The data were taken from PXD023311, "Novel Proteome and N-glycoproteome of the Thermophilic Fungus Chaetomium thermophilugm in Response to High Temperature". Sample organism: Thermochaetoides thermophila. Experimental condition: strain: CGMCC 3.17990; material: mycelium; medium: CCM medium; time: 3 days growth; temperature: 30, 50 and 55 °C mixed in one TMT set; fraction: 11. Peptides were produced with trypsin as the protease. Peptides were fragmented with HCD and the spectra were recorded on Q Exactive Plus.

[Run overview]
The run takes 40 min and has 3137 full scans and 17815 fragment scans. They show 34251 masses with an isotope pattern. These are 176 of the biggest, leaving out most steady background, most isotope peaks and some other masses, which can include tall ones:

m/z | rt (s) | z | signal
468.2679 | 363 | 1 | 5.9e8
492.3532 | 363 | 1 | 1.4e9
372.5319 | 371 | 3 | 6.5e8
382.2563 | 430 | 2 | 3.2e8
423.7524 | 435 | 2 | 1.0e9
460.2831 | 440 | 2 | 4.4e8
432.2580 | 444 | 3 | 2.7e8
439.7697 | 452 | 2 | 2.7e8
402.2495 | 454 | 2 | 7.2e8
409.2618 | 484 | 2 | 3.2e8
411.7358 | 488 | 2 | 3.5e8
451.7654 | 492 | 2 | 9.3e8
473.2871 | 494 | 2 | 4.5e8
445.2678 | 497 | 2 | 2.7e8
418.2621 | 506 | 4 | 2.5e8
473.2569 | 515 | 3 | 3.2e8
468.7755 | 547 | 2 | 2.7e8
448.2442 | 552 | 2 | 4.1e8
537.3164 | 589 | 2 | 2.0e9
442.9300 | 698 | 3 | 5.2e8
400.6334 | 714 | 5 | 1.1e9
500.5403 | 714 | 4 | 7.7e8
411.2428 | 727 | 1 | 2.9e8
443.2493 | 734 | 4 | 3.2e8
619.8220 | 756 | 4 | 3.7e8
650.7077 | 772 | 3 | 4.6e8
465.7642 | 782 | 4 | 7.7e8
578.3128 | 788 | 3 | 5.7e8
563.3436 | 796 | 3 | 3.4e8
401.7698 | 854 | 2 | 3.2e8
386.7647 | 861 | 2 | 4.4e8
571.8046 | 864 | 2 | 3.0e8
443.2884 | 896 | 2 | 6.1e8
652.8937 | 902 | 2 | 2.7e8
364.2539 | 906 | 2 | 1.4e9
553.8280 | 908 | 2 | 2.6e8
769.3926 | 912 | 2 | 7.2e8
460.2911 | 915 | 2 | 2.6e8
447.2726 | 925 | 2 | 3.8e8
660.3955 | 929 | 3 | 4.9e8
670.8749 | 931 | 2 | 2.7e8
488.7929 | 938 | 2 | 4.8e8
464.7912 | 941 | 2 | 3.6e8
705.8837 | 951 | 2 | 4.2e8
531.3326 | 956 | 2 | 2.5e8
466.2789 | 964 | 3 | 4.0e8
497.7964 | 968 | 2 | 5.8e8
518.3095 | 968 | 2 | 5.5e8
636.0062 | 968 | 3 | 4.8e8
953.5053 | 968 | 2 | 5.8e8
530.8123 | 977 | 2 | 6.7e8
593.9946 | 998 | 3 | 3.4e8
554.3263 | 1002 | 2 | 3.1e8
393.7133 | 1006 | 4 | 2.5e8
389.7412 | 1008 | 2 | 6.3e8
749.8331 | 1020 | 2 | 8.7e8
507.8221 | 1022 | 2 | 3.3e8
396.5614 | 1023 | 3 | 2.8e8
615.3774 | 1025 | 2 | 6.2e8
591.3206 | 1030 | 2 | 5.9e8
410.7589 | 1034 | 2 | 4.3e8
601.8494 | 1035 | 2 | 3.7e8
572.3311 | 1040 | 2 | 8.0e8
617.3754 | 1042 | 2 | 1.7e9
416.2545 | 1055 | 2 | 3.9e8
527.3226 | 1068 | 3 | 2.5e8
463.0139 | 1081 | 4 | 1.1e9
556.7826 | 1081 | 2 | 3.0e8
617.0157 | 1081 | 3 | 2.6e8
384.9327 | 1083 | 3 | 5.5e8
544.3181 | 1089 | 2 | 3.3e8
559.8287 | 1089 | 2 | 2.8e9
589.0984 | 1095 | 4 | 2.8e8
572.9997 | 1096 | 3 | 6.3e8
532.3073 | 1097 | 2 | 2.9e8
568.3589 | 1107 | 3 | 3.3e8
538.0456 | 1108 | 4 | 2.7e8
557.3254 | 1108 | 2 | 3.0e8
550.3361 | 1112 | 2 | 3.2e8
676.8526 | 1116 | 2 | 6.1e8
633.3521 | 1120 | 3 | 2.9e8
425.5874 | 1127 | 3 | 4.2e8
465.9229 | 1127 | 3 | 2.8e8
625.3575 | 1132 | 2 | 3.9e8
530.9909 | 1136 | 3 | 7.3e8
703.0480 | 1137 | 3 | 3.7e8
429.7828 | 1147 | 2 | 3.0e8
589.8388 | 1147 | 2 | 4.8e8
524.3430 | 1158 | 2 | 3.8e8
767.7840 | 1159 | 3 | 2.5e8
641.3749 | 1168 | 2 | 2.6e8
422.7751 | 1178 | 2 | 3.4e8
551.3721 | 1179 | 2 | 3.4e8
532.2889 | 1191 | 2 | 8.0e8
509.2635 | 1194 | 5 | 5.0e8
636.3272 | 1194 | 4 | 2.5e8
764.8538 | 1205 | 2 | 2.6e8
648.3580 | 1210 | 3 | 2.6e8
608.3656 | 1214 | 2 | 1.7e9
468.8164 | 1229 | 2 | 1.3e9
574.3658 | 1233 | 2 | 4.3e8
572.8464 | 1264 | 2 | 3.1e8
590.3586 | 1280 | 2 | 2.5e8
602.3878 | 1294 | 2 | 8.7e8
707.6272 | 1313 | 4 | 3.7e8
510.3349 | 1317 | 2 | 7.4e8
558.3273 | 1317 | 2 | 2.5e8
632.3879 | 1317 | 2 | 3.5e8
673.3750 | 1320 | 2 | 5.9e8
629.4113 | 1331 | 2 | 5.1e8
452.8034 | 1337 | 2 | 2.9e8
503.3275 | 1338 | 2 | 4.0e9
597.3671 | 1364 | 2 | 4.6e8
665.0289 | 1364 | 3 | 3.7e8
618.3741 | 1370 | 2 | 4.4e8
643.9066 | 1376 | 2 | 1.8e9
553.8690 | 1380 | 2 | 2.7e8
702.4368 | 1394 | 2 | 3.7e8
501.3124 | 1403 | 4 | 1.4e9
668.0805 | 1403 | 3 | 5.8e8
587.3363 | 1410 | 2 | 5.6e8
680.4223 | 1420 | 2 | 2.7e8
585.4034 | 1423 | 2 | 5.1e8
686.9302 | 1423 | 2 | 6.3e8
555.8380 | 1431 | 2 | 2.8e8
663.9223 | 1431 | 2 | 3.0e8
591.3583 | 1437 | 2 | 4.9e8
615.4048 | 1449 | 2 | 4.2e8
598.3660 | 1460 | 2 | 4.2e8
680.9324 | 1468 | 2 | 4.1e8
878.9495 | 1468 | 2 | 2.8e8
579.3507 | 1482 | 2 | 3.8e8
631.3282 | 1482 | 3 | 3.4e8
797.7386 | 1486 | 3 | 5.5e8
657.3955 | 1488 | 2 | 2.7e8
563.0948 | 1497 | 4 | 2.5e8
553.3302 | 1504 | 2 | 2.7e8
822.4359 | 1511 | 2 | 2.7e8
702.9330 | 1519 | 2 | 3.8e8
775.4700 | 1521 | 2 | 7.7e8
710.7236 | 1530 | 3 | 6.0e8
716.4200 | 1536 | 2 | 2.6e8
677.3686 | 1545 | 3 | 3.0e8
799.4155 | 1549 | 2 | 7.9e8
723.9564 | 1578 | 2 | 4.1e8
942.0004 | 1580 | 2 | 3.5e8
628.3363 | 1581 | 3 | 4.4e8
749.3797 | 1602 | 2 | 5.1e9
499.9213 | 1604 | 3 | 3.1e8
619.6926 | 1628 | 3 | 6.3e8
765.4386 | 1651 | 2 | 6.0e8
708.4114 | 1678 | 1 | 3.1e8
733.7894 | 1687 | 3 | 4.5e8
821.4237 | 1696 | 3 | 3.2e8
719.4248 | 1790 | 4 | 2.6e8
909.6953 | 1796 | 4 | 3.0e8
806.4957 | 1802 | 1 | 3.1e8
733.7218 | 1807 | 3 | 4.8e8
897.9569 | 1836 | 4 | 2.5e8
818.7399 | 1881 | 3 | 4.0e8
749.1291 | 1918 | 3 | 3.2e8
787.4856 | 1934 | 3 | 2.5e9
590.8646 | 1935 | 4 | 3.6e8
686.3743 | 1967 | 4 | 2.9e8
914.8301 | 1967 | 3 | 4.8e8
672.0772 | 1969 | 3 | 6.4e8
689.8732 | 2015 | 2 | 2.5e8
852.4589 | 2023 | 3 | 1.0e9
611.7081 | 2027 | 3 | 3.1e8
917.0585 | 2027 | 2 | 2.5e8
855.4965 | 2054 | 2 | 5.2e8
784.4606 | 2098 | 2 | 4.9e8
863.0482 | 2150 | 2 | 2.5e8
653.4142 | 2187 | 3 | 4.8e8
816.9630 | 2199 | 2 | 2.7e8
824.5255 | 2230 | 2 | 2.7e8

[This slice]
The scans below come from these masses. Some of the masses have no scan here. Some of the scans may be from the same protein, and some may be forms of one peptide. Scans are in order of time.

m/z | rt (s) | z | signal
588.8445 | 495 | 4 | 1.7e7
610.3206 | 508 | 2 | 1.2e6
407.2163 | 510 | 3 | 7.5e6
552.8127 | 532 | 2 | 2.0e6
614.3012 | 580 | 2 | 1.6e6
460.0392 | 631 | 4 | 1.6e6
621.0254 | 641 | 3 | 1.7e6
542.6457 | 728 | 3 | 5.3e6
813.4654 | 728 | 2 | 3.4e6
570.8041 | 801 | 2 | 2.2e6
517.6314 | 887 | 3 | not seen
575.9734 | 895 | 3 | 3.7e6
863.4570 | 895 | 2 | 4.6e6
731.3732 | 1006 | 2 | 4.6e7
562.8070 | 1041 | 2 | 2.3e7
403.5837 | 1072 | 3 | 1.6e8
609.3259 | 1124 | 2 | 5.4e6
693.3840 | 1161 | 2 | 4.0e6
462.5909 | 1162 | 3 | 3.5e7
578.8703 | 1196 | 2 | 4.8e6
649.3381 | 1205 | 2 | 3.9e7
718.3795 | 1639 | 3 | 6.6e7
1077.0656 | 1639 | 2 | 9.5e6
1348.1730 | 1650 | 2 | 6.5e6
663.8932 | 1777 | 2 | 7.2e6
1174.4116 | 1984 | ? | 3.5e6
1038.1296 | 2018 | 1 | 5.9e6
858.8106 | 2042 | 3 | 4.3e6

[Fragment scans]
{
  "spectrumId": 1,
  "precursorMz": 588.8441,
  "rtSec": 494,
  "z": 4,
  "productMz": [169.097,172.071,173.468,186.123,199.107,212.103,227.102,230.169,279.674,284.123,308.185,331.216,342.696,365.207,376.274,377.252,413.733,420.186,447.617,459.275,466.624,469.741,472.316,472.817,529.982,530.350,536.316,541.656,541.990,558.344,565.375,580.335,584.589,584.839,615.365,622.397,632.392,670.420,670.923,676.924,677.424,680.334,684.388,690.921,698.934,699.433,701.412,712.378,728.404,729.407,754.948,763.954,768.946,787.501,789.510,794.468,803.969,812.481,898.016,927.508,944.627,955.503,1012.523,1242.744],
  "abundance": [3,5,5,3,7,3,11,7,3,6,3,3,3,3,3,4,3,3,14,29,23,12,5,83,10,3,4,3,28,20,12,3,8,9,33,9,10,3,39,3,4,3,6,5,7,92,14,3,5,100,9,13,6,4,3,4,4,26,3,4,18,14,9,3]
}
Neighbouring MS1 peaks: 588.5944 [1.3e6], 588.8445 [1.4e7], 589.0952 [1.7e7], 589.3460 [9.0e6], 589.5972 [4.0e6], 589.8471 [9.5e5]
Top hit: no reliable match

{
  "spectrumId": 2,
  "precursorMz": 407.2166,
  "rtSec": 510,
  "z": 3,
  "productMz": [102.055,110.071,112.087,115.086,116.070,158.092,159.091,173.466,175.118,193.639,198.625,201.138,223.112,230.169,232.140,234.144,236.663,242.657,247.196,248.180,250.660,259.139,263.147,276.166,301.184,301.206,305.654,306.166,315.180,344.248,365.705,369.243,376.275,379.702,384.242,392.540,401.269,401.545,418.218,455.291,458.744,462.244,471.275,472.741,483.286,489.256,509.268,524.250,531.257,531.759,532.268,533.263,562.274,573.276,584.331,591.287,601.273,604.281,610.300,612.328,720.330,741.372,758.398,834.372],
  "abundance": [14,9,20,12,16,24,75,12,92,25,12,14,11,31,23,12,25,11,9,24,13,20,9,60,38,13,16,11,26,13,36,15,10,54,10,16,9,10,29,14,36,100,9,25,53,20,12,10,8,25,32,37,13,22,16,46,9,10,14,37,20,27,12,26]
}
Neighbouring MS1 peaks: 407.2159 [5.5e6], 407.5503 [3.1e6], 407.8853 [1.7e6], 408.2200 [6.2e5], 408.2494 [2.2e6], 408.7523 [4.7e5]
Top hit: [TMT6plex]-RNEEWTR (99%)
From: vesicle-fusing ATPase (CTHT_0018520, G0S2U5, Chaetomium thermophilum)
Explained peaks: imm E = 102.055 | imm R-NH3 = 112.087 | y1-NH3 = 158.092 | imm W = 159.091 | y1 = 175.118 | b1(2+) = 193.639 | y3-NH3(2+) = 223.112 | tag ion = 230.169 | b2(2+) = 250.660 | y2-NH3 = 259.139 | y2 = 276.166 | b3(2+) = 315.180 | b4(2+) = 379.702 | precursor-NH3(3+) = 401.545 | y3 = 462.244 | b5(2+) = 472.741 | b2-NH3 = 483.286 | y4-H2O = 573.276 | y4 = 591.287 | b3-NH3 = 612.328 | y5 = 720.330 | b4-NH3 = 741.372 | b4 = 758.398 | y6 = 834.372

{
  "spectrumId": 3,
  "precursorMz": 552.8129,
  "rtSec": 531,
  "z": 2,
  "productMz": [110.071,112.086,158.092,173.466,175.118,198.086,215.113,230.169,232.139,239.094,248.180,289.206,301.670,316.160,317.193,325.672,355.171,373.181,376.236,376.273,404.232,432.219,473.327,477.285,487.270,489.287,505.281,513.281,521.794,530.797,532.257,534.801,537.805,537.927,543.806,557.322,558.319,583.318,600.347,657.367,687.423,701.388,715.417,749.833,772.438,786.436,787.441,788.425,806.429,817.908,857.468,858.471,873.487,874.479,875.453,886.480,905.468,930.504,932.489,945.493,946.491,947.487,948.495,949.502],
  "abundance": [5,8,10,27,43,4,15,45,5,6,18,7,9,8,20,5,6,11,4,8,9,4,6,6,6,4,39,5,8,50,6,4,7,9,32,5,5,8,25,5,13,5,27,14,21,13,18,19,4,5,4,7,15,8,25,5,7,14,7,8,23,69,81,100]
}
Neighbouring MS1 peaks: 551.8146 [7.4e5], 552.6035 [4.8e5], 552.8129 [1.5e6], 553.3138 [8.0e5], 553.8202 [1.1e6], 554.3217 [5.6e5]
Top hit: [TMT6plex]-SSTPIGTGR (99%)
From: Peroxisomal ATPase PEX6 (CTHT_0057860, G0SCN5, Chaetomium thermophilum)
Explained peaks: imm R-NH3 = 112.086 | y1-NH3 = 158.092 | y1 = 175.118 | y2-NH3 = 215.113 | tag ion = 230.169 | y2 = 232.139 | a1 = 289.206 | y3-NH3 = 316.160 | y4-NH3 = 373.181 | a2 = 376.236 | b2 = 404.232 | a3 = 477.285 | b3-H2O = 487.270 | b3 = 505.281 | precursor-H2O(2+) = 543.806 | y6-NH3 = 583.318 | y6 = 600.347 | a5 = 687.423 | y7 = 701.388 | b5 = 715.417 | b6 = 772.438 | y8 = 788.425 | b7 = 873.487 | b8 = 930.504

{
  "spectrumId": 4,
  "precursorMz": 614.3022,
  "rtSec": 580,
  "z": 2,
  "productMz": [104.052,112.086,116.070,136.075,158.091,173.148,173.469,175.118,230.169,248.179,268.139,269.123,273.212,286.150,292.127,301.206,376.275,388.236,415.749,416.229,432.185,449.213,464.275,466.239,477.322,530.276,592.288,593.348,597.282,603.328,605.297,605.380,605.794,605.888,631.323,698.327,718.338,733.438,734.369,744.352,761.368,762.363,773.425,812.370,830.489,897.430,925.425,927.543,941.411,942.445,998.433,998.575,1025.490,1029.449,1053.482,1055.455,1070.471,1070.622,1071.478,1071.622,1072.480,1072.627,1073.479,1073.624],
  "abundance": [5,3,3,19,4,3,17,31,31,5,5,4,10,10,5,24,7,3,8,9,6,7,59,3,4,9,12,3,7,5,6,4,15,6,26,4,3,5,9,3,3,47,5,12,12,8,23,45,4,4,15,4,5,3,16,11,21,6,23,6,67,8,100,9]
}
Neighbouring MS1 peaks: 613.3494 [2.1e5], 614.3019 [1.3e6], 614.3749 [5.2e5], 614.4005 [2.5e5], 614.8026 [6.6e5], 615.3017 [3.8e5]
Top hit: [TMT6plex]-GENTMYQR (99%)
From: Mucoidy inhibitor-like protein (CTHT_0030960, G0S473, Chaetomium thermophilum)
Explained peaks: imm M = 104.052 | imm R-NH3 = 112.086 | imm Y = 136.075 | y1-NH3 = 158.091 | y1 = 175.118 | tag ion = 230.169 | y2-NH3 = 286.150 | a2 = 388.236 | b2 = 416.229 | y3-NH3 = 449.213 | y3 = 466.239 | b3 = 530.276 | y4 = 597.282 | a4 = 603.328 | precursor-H2O(2+) = 605.297 | precursor-NH3(2+) = 605.794 | b4 = 631.323 | y5 = 698.327 | a5 = 734.369 | b5-H2O = 744.352 | b5 = 762.363 | y6 = 812.370 | a6 = 897.430 | b6 = 925.425 | y7 = 941.411 | a7 = 1025.490 | b7 = 1053.482

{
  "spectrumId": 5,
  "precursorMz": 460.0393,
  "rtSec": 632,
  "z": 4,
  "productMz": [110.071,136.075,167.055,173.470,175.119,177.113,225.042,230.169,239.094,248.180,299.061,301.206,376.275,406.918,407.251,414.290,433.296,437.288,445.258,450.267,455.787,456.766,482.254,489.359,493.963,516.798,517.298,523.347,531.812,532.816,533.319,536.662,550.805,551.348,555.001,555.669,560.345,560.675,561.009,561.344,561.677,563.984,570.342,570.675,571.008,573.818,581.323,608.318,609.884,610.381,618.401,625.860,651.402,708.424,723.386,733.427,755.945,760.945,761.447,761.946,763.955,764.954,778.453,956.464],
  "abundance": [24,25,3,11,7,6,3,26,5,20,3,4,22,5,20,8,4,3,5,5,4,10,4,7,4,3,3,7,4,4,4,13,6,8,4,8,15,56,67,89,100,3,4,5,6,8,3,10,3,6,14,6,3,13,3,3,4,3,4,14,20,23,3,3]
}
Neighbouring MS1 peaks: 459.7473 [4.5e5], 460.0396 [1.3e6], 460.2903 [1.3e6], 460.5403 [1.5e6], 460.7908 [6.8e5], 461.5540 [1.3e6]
Top hit: [TMT6plex]-K[TMT6plex]C[Carbamidomethyl]K[TMT6plex]DEIK[TMT6plex] (65%) or [TMT6plex]-K[TMT6plex]K[TMT6plex]C[Carbamidomethyl]DELK[TMT6plex] (20%)
From: COX assembly mitochondrial protein (CTHT_0060600, G0SF29, Chaetomium thermophilum), if the peptide is right
Explained peaks, assuming the first: tag ion = 230.169 | y1 = 376.275 | b4(3+) = 407.251 | b5(3+) = 450.267 | precursor-NH3(4+) = 455.787 | y2 = 489.359 | y3 = 618.401 | y6(2+) = 625.860 | y4 = 733.427

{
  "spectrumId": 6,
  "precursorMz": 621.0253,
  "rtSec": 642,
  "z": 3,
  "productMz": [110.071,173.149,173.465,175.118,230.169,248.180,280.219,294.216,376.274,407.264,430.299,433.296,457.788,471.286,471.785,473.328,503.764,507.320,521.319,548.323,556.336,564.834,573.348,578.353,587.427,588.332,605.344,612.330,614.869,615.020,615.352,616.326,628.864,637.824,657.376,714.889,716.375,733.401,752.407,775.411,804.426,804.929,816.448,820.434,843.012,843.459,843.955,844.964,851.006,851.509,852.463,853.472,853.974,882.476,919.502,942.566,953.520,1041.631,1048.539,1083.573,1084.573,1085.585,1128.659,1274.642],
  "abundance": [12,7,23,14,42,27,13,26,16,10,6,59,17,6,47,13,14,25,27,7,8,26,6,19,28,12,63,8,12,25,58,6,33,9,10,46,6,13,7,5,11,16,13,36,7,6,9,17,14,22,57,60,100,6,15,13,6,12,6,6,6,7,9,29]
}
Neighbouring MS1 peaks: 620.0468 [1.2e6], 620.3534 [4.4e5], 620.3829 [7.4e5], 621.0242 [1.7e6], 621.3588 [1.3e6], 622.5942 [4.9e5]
Top hit: [TMT6plex]-K[TMT6plex]PEEVSQGDGK[TMT6plex] (99%)
From: Thioredoxin-like fold domain-containing protein (CTHT_0051560, G0SDF1, Chaetomium thermophilum)
Explained peaks: tag ion = 230.169 | b1(2+) = 294.216 | y1 = 376.274 | b3(2+) = 407.264 | y2 = 433.296 | b4(2+) = 471.785 | b5(2+) = 521.319 | y3 = 548.323 | b6(2+) = 564.834 | b1 = 587.427 | y4 = 605.344 | precursor-H2O(3+) = 615.020 | precursor-NH3(3+) = 615.352 | b7(2+) = 628.864 | y10(2+) = 637.824 | b8(2+) = 657.376 | b9(2+) = 714.889 | y5-NH3 = 716.375 | y5 = 733.401 | y6 = 820.434 | y7 = 919.502 | b4 = 942.566 | b5 = 1041.631 | y8 = 1048.539 | b6 = 1128.659 | y10 = 1274.642

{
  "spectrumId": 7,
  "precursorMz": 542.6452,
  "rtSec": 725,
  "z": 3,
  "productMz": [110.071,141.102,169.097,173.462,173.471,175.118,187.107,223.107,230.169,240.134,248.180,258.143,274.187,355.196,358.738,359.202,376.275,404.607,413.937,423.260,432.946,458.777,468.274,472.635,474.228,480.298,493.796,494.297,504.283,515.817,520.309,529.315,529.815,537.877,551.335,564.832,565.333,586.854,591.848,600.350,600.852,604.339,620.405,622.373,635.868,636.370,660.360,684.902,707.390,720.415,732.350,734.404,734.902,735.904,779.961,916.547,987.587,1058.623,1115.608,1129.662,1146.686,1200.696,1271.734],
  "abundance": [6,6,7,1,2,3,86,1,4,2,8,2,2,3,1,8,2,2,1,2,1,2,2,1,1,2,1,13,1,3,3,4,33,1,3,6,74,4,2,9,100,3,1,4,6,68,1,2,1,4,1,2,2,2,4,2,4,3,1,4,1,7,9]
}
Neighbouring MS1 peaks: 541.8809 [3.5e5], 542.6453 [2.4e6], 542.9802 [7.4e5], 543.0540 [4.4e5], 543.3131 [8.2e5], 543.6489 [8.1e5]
Top hit: [TMT6plex]-K[TMT6plex]EEAAAAAAPAPA (99%)
From: Uncharacterized protein (CTHT_0043090, G0SAQ2, Chaetomium thermophilum)
Explained peaks: y2-H2O = 169.097 | y2 = 187.107 | tag ion = 230.169 | y3-H2O = 240.134 | y3 = 258.143 | y4 = 355.196 | b2(2+) = 358.738 | b3(2+) = 423.260 | b4(2+) = 458.777 | b5(2+) = 494.297 | b6(2+) = 529.815 | b7(2+) = 565.333 | b8-H2O(2+) = 591.848 | b8(2+) = 600.852 | b9(2+) = 636.370 | b10(2+) = 684.902 | b11(2+) = 720.415 | b4 = 916.547 | b5 = 987.587 | b6 = 1058.623 | b7 = 1129.662 | b8 = 1200.696 | b9 = 1271.734

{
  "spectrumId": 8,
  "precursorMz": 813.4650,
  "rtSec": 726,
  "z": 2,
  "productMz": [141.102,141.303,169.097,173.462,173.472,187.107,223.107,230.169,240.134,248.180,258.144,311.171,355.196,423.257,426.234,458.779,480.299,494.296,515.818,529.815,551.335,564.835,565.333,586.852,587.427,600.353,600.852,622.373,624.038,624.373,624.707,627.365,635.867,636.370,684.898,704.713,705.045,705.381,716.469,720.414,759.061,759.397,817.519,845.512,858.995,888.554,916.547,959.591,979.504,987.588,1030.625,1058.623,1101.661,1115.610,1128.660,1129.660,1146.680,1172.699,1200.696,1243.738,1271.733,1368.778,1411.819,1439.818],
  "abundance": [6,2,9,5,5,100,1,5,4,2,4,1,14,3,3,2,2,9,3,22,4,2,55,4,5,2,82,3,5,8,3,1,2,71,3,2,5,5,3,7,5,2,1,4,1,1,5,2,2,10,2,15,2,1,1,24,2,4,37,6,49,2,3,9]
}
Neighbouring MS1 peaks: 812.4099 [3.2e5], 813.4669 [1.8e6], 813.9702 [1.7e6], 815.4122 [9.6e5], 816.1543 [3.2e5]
Same neutral mass as scan 7, at another charge and at about the same time. The peaks in common include that scan's b8(2+), b9, b9(2+), b10(2+), b11(2+), y2, y3 and y4.
Top hit: [TMT6plex]-K[TMT6plex]EEAAAAAAPAPA (99%)
From: Uncharacterized protein (CTHT_0043090, G0SAQ2, Chaetomium thermophilum)
Explained peaks: y2-H2O = 169.097 | y2 = 187.107 | tag ion = 230.169 | y3-H2O = 240.134 | y3 = 258.144 | int(AAAP) = 311.171 | y4 = 355.196 | y5 = 426.234 | b6(2+) = 529.815 | b7(2+) = 565.333 | b1 = 587.427 | b8(2+) = 600.852 | b9-H2O(2+) = 627.365 | b9(2+) = 636.370 | b10(2+) = 684.898 | b2 = 716.469 | b11(2+) = 720.414 | a3 = 817.519 | b3 = 845.512 | a4 = 888.554 | b4 = 916.547 | a5 = 959.591 | b5 = 987.588 | a6 = 1030.625 | b6 = 1058.623 | a7 = 1101.661 | b7 = 1129.660 | a8 = 1172.699 | b8 = 1200.696 | a9 = 1243.738 | b9 = 1271.733 | b10 = 1368.778 | a11 = 1411.819 | b11 = 1439.818

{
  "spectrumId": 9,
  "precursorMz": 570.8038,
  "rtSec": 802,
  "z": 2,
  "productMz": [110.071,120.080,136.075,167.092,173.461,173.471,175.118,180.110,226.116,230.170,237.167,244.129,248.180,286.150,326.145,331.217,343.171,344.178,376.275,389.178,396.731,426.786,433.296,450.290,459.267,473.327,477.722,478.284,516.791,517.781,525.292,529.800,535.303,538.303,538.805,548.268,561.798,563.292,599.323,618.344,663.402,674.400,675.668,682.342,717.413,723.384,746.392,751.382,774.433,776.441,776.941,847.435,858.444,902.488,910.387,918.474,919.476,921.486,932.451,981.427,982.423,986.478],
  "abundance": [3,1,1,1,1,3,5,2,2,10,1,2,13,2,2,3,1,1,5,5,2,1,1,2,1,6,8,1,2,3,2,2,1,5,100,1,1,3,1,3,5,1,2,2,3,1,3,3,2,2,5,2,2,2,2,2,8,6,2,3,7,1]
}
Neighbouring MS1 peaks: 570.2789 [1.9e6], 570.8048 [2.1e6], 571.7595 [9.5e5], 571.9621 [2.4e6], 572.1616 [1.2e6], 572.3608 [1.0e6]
Top hit: [TMT6plex]-TFGM[Oxidation]VGQR (90%)
From: Hydrolase-like protein (CTHT_0039780, G0S4D4, Chaetomium thermophilum)
Explained peaks: imm F = 120.080 | y1 = 175.118 | tag ion = 230.170 | y2-NH3 = 286.150 | b1 = 331.217 | y3-NH3 = 343.171 | a2 = 450.290 | y4 = 459.267 | b2 = 478.284 | b3 = 535.303 | precursor-CH4SO(2+) = 538.805 | precursor-H2O(2+) = 561.798 | y6-CH4SO = 599.323 | b4-CH4SO = 618.344 | b4 = 682.342 | b5-CH4SO = 717.413 | y7-CH4SO = 746.392 | b6-CH4SO = 774.433 | b7-CH4SO = 902.488

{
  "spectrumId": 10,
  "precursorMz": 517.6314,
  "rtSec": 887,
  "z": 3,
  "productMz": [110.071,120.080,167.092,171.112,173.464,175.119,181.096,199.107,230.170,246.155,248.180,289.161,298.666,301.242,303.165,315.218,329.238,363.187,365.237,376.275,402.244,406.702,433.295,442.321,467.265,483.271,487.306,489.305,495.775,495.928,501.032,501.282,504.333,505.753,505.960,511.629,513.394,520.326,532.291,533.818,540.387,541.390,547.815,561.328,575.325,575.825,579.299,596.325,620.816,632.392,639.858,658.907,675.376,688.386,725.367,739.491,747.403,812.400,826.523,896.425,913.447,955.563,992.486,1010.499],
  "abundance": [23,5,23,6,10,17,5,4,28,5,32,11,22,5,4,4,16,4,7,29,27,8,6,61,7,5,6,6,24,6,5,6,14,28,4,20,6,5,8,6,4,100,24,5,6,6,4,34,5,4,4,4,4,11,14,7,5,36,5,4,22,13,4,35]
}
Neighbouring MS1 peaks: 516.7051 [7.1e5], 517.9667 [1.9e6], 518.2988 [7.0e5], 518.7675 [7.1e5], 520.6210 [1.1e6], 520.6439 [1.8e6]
Top hit: [TMT6plex]-VLVPTSEH[Carbamidomethyl]INR (90%)
From: Isocitrate lyase (CTHT_0010800, G0S0P9, Chaetomium thermophilum)
Explained peaks: imm H = 110.071 | int(PT-CO) = 171.112 | y1 = 175.119 | int(PT-H2O) = 181.096 | int(PT) = 199.107 | tag ion = 230.170 | y2 = 289.161 | y4(2+) = 298.666 | a1 = 301.242 | b1 = 329.238 | y5(2+) = 363.187 | y3 = 402.244 | y6(2+) = 406.702 | b2 = 442.321 | y8(2+) = 505.753 | precursor-H2O(3+) = 511.629 | a3 = 513.394 | b3 = 541.390 | b8(2+) = 575.325 | b8(2+) 13C = 575.825 | y4-NH3 = 579.299 | y4 = 596.325 | y5 = 725.367 | b5 = 739.491 | y6 = 812.400 | b6 = 826.523 | y7-NH3 = 896.425 | y7 = 913.447 | b7 = 955.563 | y8-H2O = 992.486 | y8 = 1010.499

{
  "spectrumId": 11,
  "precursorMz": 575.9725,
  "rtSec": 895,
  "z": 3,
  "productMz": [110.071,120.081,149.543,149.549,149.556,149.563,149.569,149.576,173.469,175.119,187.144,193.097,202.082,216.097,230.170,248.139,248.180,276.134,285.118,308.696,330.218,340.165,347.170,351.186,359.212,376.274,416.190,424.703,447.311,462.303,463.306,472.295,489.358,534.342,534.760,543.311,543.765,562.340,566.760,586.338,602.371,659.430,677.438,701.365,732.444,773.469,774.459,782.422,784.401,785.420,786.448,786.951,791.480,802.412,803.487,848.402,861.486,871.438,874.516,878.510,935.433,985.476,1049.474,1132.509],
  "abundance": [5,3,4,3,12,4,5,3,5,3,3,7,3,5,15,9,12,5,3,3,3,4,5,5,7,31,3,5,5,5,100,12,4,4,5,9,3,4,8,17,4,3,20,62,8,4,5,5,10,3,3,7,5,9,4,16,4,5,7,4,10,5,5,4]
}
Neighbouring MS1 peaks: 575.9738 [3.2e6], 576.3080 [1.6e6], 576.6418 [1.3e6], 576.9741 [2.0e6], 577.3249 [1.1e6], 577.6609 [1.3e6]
Top hit: [TMT6plex]-EINDM[Oxidation]SNTLSK[TMT6plex] (99%)
From: Nucleoporin NSP1 (NSP1, G0SBQ3, Chaetomium thermophilum)
Explained peaks: int(SN) = 202.082 | int(NT) = 216.097 | tag ion = 230.170 | y4-H2O(2+) = 330.218 | b1 = 359.212 | y1 = 376.274 | y2 = 463.306 | b2 = 472.295 | b3 = 586.338 | y4-H2O = 659.430 | y4 = 677.438 | b4 = 701.365 | y5-H2O = 773.469 | y5-NH3 = 774.459 | b5-CH4SO = 784.401 | y5 = 791.480 | b5 = 848.402 | y6-NH3 = 861.486 | b6-CH4SO = 871.438 | y6 = 878.510 | b6 = 935.433 | b7-CH4SO = 985.476 | b7 = 1049.474 | b8-H2O = 1132.509

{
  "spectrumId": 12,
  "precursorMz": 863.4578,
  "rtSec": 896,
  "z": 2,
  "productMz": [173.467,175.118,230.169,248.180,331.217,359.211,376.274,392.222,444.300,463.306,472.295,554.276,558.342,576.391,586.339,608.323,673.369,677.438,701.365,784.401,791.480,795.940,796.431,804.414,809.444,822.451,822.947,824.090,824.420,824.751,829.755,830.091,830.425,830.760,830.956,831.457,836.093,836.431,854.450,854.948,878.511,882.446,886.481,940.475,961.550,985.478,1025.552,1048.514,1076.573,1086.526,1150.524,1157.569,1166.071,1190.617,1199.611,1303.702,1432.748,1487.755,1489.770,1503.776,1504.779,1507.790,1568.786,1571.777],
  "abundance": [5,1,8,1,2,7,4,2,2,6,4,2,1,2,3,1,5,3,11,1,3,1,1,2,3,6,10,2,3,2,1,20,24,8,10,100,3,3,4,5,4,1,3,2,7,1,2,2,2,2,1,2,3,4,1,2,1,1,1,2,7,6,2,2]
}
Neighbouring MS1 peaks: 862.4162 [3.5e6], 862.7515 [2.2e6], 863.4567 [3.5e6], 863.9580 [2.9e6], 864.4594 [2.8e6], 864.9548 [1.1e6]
Same neutral mass as scan 11, at another charge and at about the same time. Recurring here: that scan's b2, b3, b4, y1, y2, y4, y5 and y6.
Top hit: [TMT6plex]-EINDM[Oxidation]SNTLSK[TMT6plex] (99%)
From: Nucleoporin NSP1 (NSP1, G0SBQ3, Chaetomium thermophilum)
Explained peaks: tag ion = 230.169 | a1 = 331.217 | b1 = 359.211 | y1 = 376.274 | a2 = 444.300 | y2 = 463.306 | b2 = 472.295 | a3 = 558.342 | y3 = 576.391 | b3 = 586.339 | a4 = 673.369 | y4 = 677.438 | b4 = 701.365 | b5-CH4SO = 784.401 | y5 = 791.480 | precursor-CH4SO(2+) = 831.457 | precursor-H2O(2+) = 854.450 | precursor-NH3(2+) = 854.948 | y6 = 878.511 | y7-CH4SO = 961.550 | b7-CH4SO = 985.478 | y7 = 1025.552 | y8-CH4SO = 1076.573 | b8-CH4SO = 1086.526 | b8 = 1150.524 | y9-CH4SO = 1190.617 | b9-CH4SO = 1199.611 | y10-CH4SO = 1303.702

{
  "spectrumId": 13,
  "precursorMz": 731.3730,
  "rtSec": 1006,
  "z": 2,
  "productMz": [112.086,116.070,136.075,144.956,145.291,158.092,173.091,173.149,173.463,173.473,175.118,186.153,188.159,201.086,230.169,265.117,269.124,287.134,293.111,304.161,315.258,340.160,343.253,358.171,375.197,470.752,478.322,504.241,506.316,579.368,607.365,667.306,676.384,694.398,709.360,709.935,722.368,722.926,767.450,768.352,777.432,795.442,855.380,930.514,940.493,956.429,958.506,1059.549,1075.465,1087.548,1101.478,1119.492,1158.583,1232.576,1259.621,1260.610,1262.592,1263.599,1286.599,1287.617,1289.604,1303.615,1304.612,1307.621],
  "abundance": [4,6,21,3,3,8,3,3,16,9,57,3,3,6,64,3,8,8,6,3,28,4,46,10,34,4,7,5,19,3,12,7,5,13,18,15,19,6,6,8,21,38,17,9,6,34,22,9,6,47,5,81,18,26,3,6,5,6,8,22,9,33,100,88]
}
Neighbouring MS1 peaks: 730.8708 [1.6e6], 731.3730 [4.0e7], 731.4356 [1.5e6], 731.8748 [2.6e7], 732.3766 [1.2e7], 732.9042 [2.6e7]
Top hit: [TMT6plex]-LYTSTYEAER (99%)
From: Nucleoporin NSP1 (NSP1, G0SBQ3, Chaetomium thermophilum)
Explained peaks: imm R-NH3 = 112.086 | imm Y = 136.075 | y1-NH3 = 158.092 | int(EA-CO) = 173.091 | y1 = 175.118 | int(EA) = 201.086 | tag ion = 230.169 | int(YT) = 265.117 | y2-NH3 = 287.134 | int(YE) = 293.111 | y2 = 304.161 | a1 = 315.258 | b1 = 343.253 | y3-NH3 = 358.171 | y3 = 375.197 | a2 = 478.322 | y4 = 504.241 | b2 = 506.316 | a3 = 579.368 | b3 = 607.365 | y5 = 667.306 | b4-H2O = 676.384 | b4 = 694.398 | precursor-H2O(2+) = 722.368 | a5 = 767.450 | y6 = 768.352 | b5-H2O = 777.432 | b5 = 795.442 | y7 = 855.380 | a6 = 930.514 | b6-H2O = 940.493 | y8 = 956.429 | b6 = 958.506 | a7 = 1059.549 | b7 = 1087.548 | y9-H2O = 1101.478 | y9 = 1119.492 | b8 = 1158.583 | b9 = 1287.617

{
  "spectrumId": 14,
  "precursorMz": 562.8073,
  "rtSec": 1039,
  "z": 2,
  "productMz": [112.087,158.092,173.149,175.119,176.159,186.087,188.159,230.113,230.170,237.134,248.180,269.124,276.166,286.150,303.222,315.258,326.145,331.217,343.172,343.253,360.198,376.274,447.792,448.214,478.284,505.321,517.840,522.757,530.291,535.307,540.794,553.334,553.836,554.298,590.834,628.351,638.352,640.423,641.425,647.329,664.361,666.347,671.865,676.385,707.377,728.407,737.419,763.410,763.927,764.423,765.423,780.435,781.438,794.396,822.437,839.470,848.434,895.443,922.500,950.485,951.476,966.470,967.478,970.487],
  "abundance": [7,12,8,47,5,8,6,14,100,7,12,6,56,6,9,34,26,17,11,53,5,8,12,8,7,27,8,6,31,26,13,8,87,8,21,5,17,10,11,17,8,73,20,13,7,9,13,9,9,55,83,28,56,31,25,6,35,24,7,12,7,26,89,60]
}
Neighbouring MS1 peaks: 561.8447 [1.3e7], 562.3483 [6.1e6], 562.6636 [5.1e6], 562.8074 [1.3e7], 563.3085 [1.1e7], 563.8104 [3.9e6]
Relative to scan 9, the neutral mass is about 15.99 Da lighter. The peaks in common include scan 9's b1, b2, b3 and y1. Moved by the same mass: scan 9's b4 to 666.347.
Top hit: [TMT6plex]-TFGMVGQR (99%)
From: Hydrolase-like protein (CTHT_0039780, G0S4D4, Chaetomium thermophilum)
Explained peaks: imm R-NH3 = 112.087 | y1-NH3 = 158.092 | y1 = 175.119 | tag ion = 230.170 | y2-NH3 = 286.150 | a1 = 303.222 | b1 = 331.217 | y3-NH3 = 343.172 | y3 = 360.198 | b2 = 478.284 | b3 = 535.307 | precursor-NH3(2+) = 554.298 | a4 = 638.352 | y6 = 647.329 | b4 = 666.347 | y7 = 794.396 | b6 = 822.437

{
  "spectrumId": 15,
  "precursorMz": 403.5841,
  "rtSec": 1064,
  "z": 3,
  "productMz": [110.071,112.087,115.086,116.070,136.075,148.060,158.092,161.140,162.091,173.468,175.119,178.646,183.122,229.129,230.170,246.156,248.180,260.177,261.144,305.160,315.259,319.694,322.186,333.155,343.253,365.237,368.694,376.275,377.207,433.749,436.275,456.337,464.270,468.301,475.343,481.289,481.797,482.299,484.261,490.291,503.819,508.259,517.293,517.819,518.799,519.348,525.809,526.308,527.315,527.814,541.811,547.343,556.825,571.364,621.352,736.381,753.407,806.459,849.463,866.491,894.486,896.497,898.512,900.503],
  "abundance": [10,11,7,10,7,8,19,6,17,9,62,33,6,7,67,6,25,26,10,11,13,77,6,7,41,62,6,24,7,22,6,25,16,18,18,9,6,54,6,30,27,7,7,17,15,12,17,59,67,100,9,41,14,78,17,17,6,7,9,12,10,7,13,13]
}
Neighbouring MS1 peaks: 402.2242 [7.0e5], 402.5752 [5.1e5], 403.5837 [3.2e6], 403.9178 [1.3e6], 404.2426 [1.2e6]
Top hit: [TMT6plex]-LLHDRVAR (45%)
Explained peaks: imm H = 110.071 | imm R-NH3 = 112.087 | y1-NH3 = 158.092 | y1 = 175.119 | y2-NH3 = 229.129 | tag ion = 230.170 | y2 = 246.156 | a1 = 315.259 | b1 = 343.253 | y6-NH3(2+) = 368.694 | y6(2+) = 377.207 | y7(2+) = 433.749 | b2 = 456.337 | b6(2+) = 482.299 | int(HDRV) = 508.259 | b7(2+) = 517.819 | y6-NH3 = 736.381 | y6 = 753.407 | y7-NH3 = 849.463 | y7 = 866.491

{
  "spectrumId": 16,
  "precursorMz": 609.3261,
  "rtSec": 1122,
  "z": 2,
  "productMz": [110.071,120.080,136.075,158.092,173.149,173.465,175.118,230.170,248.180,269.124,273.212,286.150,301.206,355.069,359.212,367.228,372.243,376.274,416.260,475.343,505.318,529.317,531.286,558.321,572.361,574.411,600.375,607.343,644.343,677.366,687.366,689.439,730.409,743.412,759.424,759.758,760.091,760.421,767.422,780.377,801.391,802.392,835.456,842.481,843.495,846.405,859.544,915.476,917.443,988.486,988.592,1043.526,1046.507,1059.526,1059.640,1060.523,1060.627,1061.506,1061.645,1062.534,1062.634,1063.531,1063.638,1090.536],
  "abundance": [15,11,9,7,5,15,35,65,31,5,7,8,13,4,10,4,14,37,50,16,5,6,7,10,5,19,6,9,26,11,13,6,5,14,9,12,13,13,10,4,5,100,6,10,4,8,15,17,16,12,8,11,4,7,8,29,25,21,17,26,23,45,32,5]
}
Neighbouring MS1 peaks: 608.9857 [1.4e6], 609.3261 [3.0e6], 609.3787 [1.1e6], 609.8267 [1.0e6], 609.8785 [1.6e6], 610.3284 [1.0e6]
Top hit: [TMT6plex]-AAWEDIQR (99%)
From: General transcription and DNA repair factor IIH (CTHT_0002690, G0RZE6, Chaetomium thermophilum)
Explained peaks: y1-NH3 = 158.092 | y1 = 175.118 | tag ion = 230.170 | a1 = 273.212 | y2-NH3 = 286.150 | b1 = 301.206 | b2 = 372.243 | y3 = 416.260 | y4 = 531.286 | b3 = 558.321 | b4 = 687.366 | b5 = 802.392 | y6 = 846.405 | b6 = 915.476 | y7 = 917.443 | b7 = 1043.526

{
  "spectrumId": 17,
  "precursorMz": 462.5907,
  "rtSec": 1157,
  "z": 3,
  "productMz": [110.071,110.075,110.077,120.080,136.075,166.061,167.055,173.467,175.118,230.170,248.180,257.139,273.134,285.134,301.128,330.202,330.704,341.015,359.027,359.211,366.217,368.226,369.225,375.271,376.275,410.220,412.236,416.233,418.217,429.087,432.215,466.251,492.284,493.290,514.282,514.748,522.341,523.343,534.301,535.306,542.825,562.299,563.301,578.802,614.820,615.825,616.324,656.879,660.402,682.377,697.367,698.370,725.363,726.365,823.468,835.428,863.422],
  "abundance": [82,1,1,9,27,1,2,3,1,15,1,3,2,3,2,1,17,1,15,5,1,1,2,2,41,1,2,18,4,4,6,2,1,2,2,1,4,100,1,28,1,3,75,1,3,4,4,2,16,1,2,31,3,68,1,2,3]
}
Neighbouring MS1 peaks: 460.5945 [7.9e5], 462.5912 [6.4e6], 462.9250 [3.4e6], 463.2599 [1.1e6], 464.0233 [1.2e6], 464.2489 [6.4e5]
Top hit: [TMT6plex]-EGFYHFK[TMT6plex] (99%)
From: Isocitrate lyase (CTHT_0010800, G0S0P9, Chaetomium thermophilum)
Explained peaks: imm H = 110.071 | imm F = 120.080 | imm Y = 136.075 | tag ion = 230.170 | int(HF-CO) = 257.139 | int(YH-CO) = 273.134 | int(HF) = 285.134 | int(YH) = 301.128 | y3(2+) = 330.704 | b1 = 359.211 | y1 = 376.275 | y4(2+) = 412.236 | b2 = 416.233 | b5(2+) = 432.215 | y6(2+) = 514.282 | y2 = 523.343 | a3 = 535.306 | b3 = 563.301 | y3 = 660.402 | a4 = 698.370 | b4 = 726.365 | y4 = 823.468 | a5 = 835.428 | b5 = 863.422

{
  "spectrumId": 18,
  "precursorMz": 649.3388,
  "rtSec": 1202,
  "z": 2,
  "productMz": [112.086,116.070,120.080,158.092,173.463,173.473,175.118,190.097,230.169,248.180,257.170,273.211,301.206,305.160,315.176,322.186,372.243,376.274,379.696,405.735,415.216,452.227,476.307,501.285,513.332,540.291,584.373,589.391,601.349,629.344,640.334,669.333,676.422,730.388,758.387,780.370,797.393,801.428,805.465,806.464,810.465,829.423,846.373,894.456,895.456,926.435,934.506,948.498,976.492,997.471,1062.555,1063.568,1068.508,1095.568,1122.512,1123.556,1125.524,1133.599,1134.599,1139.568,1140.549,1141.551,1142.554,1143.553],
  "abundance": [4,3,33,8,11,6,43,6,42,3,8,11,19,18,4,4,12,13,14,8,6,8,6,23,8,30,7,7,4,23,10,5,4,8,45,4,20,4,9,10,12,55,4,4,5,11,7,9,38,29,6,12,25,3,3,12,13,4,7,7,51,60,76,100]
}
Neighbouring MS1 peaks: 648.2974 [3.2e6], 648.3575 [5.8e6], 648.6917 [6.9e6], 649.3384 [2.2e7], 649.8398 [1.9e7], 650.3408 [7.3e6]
Top hit: [TMT6plex]-AAEQEAFFR (99%)
From: COX assembly mitochondrial protein (CTHT_0060600, G0SF29, Chaetomium thermophilum)
Explained peaks: imm R-NH3 = 112.086 | imm F = 120.080 | y1-NH3 = 158.092 | y1 = 175.118 | tag ion = 230.169 | a1 = 273.211 | b1 = 301.206 | y2-NH3 = 305.160 | y2 = 322.186 | b2 = 372.243 | y3-NH3 = 452.227 | b3 = 501.285 | y4 = 540.291 | a4 = 601.349 | b4 = 629.344 | precursor-H2O(2+) = 640.334 | y5 = 669.333 | a5 = 730.388 | b5 = 758.387 | y6-NH3 = 780.370 | y6 = 797.393 | a6 = 801.428 | b6 = 829.423 | y7 = 926.435 | a7 = 948.498 | b7 = 976.492 | y8 = 997.471 | a8 = 1095.568 | b8 = 1123.556
Probably mixed in: [TMT6plex]-FVLSEEAGAPEAHK[TMT6plex], charge 3, m/z 648.36; its peaks: y1 = 376.274 | b2 = 476.307 | y2 = 513.332 | y3 = 584.373 | b3 = 589.391 | b4 = 676.422 | b5 = 805.465 | y5 = 810.465 | b6 = 934.506 | b9 = 1133.599

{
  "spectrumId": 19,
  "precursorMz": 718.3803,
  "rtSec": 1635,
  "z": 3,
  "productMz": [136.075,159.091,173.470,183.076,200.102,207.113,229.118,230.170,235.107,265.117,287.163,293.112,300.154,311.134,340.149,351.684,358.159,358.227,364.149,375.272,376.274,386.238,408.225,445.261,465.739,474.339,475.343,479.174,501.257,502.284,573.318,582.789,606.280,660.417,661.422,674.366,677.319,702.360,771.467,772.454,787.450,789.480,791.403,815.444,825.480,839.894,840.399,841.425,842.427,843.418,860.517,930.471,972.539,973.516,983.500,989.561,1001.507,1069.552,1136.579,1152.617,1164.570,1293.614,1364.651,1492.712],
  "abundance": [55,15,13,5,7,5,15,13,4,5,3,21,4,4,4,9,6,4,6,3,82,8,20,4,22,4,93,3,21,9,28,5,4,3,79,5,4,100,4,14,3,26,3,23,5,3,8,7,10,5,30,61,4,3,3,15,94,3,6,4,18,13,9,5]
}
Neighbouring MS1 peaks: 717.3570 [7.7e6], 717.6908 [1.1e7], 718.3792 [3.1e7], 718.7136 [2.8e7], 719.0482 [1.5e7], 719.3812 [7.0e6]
Top hit: [TMT6plex]-GASGAEIDAYEAQWVK[TMT6plex] (99%)
From: Isocitrate lyase (CTHT_0010800, G0S0P9, Chaetomium thermophilum)
Explained peaks: imm Y = 136.075 | imm W = 159.091 | int(AQ) = 200.102 | int(AY-CO) = 207.113 | int(ID) = 229.118 | tag ion = 230.170 | int(AY) = 235.107 | int(YE-CO) = 265.117 | int(YE) = 293.112 | int(IDA) = 300.154 | int(EID-H2O) = 340.149 | int(EID) = 358.159 | b2 = 358.227 | int(AYE) = 364.149 | y1 = 376.274 | b3 = 445.261 | y2 = 475.343 | int(DAYE) = 479.174 | b4 = 502.284 | b5 = 573.318 | y3 = 661.422 | a6 = 674.366 | b6 = 702.360 | y4-H2O = 771.467 | y4-NH3 = 772.454 | a7 = 787.450 | y4 = 789.480 | b7 = 815.444 | y5 = 860.517 | b8 = 930.471 | y6-NH3 = 972.539 | a9 = 973.516 | b9-H2O = 983.500 | y6 = 989.561 | b9 = 1001.507 | a10 = 1136.579 | y7 = 1152.617 | b10 = 1164.570 | b11 = 1293.614 | b12 = 1364.651 | b13 = 1492.712

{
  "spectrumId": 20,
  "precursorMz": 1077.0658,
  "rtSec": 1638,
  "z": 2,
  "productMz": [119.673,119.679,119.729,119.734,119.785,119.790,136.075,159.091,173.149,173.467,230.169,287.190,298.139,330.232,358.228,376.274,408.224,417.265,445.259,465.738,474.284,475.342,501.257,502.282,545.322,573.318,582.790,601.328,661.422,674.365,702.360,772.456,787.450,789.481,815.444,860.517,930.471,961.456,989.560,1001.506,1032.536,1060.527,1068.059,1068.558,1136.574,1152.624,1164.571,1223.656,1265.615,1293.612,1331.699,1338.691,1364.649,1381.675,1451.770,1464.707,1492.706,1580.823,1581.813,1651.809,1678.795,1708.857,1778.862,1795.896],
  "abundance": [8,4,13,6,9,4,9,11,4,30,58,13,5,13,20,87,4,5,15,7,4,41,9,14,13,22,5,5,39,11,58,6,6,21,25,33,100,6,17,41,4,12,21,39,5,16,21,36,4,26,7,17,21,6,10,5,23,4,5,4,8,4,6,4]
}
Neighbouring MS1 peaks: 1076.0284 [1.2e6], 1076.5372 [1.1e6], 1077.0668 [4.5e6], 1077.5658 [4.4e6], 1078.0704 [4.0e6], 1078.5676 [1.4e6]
Same neutral mass as scan 19, at another charge and at about the same time. The peaks in common include that scan's b13, y1, y2, y3, y4, y5, y6 and y7.
Top hit: [TMT6plex]-GASGAEIDAYEAQWVK[TMT6plex] (99%)
From: Isocitrate lyase (CTHT_0010800, G0S0P9, Chaetomium thermophilum)
Explained peaks: imm Y = 136.075 | imm W = 159.091 | tag ion = 230.169 | b1 = 287.190 | a2 = 330.232 | b2 = 358.228 | y1 = 376.274 | a3 = 417.265 | b3 = 445.259 | a4 = 474.284 | y2 = 475.342 | b4 = 502.282 | a5 = 545.322 | b5 = 573.318 | y3 = 661.422 | a6 = 674.365 | b6 = 702.360 | y4-NH3 = 772.456 | a7 = 787.450 | y4 = 789.481 | b7 = 815.444 | y5 = 860.517 | b8 = 930.471 | y6 = 989.560 | b9 = 1001.506 | precursor-H2O(2+) = 1068.059 | precursor-NH3(2+) = 1068.558 | a10 = 1136.574 | y7 = 1152.624 | b10 = 1164.571 | y8 = 1223.656 | a11 = 1265.615 | b11 = 1293.612 | y9 = 1338.691 | b12 = 1364.649 | y10 = 1451.770 | a13 = 1464.707 | b13 = 1492.706 | y11 = 1580.823 | y11 13C = 1581.813 | b14 = 1678.795 | y13 = 1708.857 | y14-NH3 = 1778.862 | y14 = 1795.896

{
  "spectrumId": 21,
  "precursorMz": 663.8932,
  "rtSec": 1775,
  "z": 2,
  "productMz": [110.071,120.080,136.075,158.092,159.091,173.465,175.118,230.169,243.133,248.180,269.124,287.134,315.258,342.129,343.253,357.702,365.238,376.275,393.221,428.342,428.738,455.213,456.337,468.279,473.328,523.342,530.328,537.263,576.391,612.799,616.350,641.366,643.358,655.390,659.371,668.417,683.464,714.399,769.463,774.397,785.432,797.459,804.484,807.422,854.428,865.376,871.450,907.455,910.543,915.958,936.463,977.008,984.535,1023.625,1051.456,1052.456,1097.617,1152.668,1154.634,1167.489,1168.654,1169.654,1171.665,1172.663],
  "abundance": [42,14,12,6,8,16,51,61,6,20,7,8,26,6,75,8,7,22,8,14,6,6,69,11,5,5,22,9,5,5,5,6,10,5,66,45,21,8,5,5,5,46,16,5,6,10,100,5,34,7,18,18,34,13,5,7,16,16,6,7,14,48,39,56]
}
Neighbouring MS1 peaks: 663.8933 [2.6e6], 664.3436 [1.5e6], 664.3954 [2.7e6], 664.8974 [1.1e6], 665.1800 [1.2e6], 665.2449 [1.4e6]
Top hit: [TMT6plex]-LIPDELLER (99%)
From: Calcium-transporting ATPase (CTHT_0042900, G0SAN4, Chaetomium thermophilum)
Explained peaks: y1-NH3 = 158.092 | y1 = 175.118 | tag ion = 230.169 | int(EL) = 243.133 | y2-NH3 = 287.134 | a1 = 315.258 | int(PDE) = 342.129 | b1 = 343.253 | a2 = 428.342 | int(IPDE) = 455.213 | b2 = 456.337 | y4 = 530.328 | y5-H2O = 641.366 | y5 = 659.371 | b4 = 668.417 | a5 = 769.463 | y6 = 774.397 | b5 = 797.459 | y7-NH3 = 854.428 | y7 = 871.450 | b6 = 910.543 | y8 = 984.535 | b7 = 1023.625 | b8 = 1152.668

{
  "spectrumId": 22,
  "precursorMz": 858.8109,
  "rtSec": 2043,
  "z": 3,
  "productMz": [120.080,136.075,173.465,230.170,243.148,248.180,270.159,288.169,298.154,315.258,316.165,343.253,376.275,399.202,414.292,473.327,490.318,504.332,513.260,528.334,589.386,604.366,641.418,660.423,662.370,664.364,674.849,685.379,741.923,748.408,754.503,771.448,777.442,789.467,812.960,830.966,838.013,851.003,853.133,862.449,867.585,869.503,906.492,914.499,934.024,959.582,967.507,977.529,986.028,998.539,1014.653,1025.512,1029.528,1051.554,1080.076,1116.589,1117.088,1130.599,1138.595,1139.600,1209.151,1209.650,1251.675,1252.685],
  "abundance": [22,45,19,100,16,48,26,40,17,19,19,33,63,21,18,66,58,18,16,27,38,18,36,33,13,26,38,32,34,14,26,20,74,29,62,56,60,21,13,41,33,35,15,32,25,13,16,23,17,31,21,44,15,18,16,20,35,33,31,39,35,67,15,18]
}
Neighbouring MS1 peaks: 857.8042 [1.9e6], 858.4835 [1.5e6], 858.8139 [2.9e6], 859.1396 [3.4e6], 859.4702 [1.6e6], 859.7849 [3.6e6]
Top hit: [TMT6plex]-LANIILFPDRYDFYMPK[TMT6plex] (99%)
From: Uncharacterized protein (CTHT_0020530, G0S3C6, Chaetomium thermophilum)
Explained peaks: imm F = 120.080 | imm Y = 136.075 | tag ion = 230.170 | a1 = 315.258 | b1 = 343.253 | y1 = 376.275 | b2 = 414.292 | y2 = 473.327 | b3 = 528.334 | y3 = 604.366 | b4 = 641.418 | y8(2+) = 674.849 | b5 = 754.503 | b12(2+) = 830.966 | precursor-NH3(3+) = 853.133 | b6 = 867.585 | y5 = 914.499 | y13(2+) = 967.507 | b14(2+) = 986.028 | b7 = 1014.653 | y6 = 1029.528 | b15(2+) = 1051.554 | y16(2+) = 1116.589 | y16(2+) 13C = 1117.088

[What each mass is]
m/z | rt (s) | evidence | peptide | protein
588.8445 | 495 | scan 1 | unassigned | -
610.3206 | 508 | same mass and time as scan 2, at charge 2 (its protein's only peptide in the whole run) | [TMT6plex]-RNEEWTR | vesicle-fusing ATPase (G0S2U5) (rests on one peptide)
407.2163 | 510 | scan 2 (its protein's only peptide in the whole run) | [TMT6plex]-RNEEWTR | vesicle-fusing ATPase (G0S2U5) (rests on one peptide)
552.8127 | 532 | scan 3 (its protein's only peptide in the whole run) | [TMT6plex]-SSTPIGTGR | Peroxisomal ATPase PEX6 (G0SCN5) (rests on one peptide)
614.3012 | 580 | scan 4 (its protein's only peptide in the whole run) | [TMT6plex]-GENTMYQR | Mucoidy inhibitor-like protein (G0S473) (rests on one peptide)
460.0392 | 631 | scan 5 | [TMT6plex]-K[TMT6plex]C[Carbamidomethyl]K[TMT6plex]DEIK[TMT6plex] (uncertain) | COX assembly mitochondrial protein (G0SF29), if the peptide is right
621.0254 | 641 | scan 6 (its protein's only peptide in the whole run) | [TMT6plex]-K[TMT6plex]PEEVSQGDGK[TMT6plex] | Thioredoxin-like fold domain-containing protein (G0SDF1) (rests on one peptide)
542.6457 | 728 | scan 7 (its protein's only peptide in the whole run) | [TMT6plex]-K[TMT6plex]EEAAAAAAPAPA | Uncharacterized protein (G0SAQ2) (rests on one peptide)
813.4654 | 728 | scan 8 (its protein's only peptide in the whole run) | [TMT6plex]-K[TMT6plex]EEAAAAAAPAPA | Uncharacterized protein (G0SAQ2) (rests on one peptide)
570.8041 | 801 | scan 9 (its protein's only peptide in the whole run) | [TMT6plex]-TFGM[Oxidation]VGQR | Hydrolase-like protein (G0S4D4) (rests on one peptide)
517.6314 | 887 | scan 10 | [TMT6plex]-VLVPTSEH[Carbamidomethyl]INR | Isocitrate lyase (G0S0P9)
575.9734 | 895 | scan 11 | [TMT6plex]-EINDM[Oxidation]SNTLSK[TMT6plex] | NSP1
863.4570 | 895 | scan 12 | [TMT6plex]-EINDM[Oxidation]SNTLSK[TMT6plex] | NSP1
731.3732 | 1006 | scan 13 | [TMT6plex]-LYTSTYEAER | NSP1
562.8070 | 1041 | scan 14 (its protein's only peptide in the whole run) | [TMT6plex]-TFGMVGQR | Hydrolase-like protein (G0S4D4) (rests on one peptide)
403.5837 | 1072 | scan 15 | [TMT6plex]-LLHDRVAR (only a guess) | -
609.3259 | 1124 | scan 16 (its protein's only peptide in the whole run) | [TMT6plex]-AAWEDIQR | General transcription and DNA repair factor IIH (G0RZE6) (rests on one peptide)
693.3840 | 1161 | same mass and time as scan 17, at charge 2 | [TMT6plex]-EGFYHFK[TMT6plex] | Isocitrate lyase (G0S0P9)
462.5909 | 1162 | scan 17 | [TMT6plex]-EGFYHFK[TMT6plex] | Isocitrate lyase (G0S0P9)
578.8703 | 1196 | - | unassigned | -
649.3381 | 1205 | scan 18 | [TMT6plex]-AAEQEAFFR | COX assembly mitochondrial protein (G0SF29)
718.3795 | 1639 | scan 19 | [TMT6plex]-GASGAEIDAYEAQWVK[TMT6plex] | Isocitrate lyase (G0S0P9)
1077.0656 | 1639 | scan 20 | [TMT6plex]-GASGAEIDAYEAQWVK[TMT6plex] | Isocitrate lyase (G0S0P9)
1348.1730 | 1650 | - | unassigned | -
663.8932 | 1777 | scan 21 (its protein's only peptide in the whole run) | [TMT6plex]-LIPDELLER | Calcium-transporting ATPase (G0SAN4) (rests on one peptide)
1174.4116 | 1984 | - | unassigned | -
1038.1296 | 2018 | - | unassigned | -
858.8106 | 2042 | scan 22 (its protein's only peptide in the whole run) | [TMT6plex]-LANIILFPDRYDFYMPK[TMT6plex] | Uncharacterized protein (G0S3C6) (rests on one peptide)

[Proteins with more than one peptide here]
- Scans 10, 17, 19 and 20: 3 peptides of Isocitrate lyase (CTHT_0010800, G0S0P9, Chaetomium thermophilum). These scans cover residues 239-249, 312-327 and 394-400 of its 566 residues.
- Scans 11, 12 and 13: 2 peptides of Nucleoporin NSP1 (NSP1, G0SBQ3, Chaetomium thermophilum). These scans cover residues 509-518 and 598-608 of its 678 residues.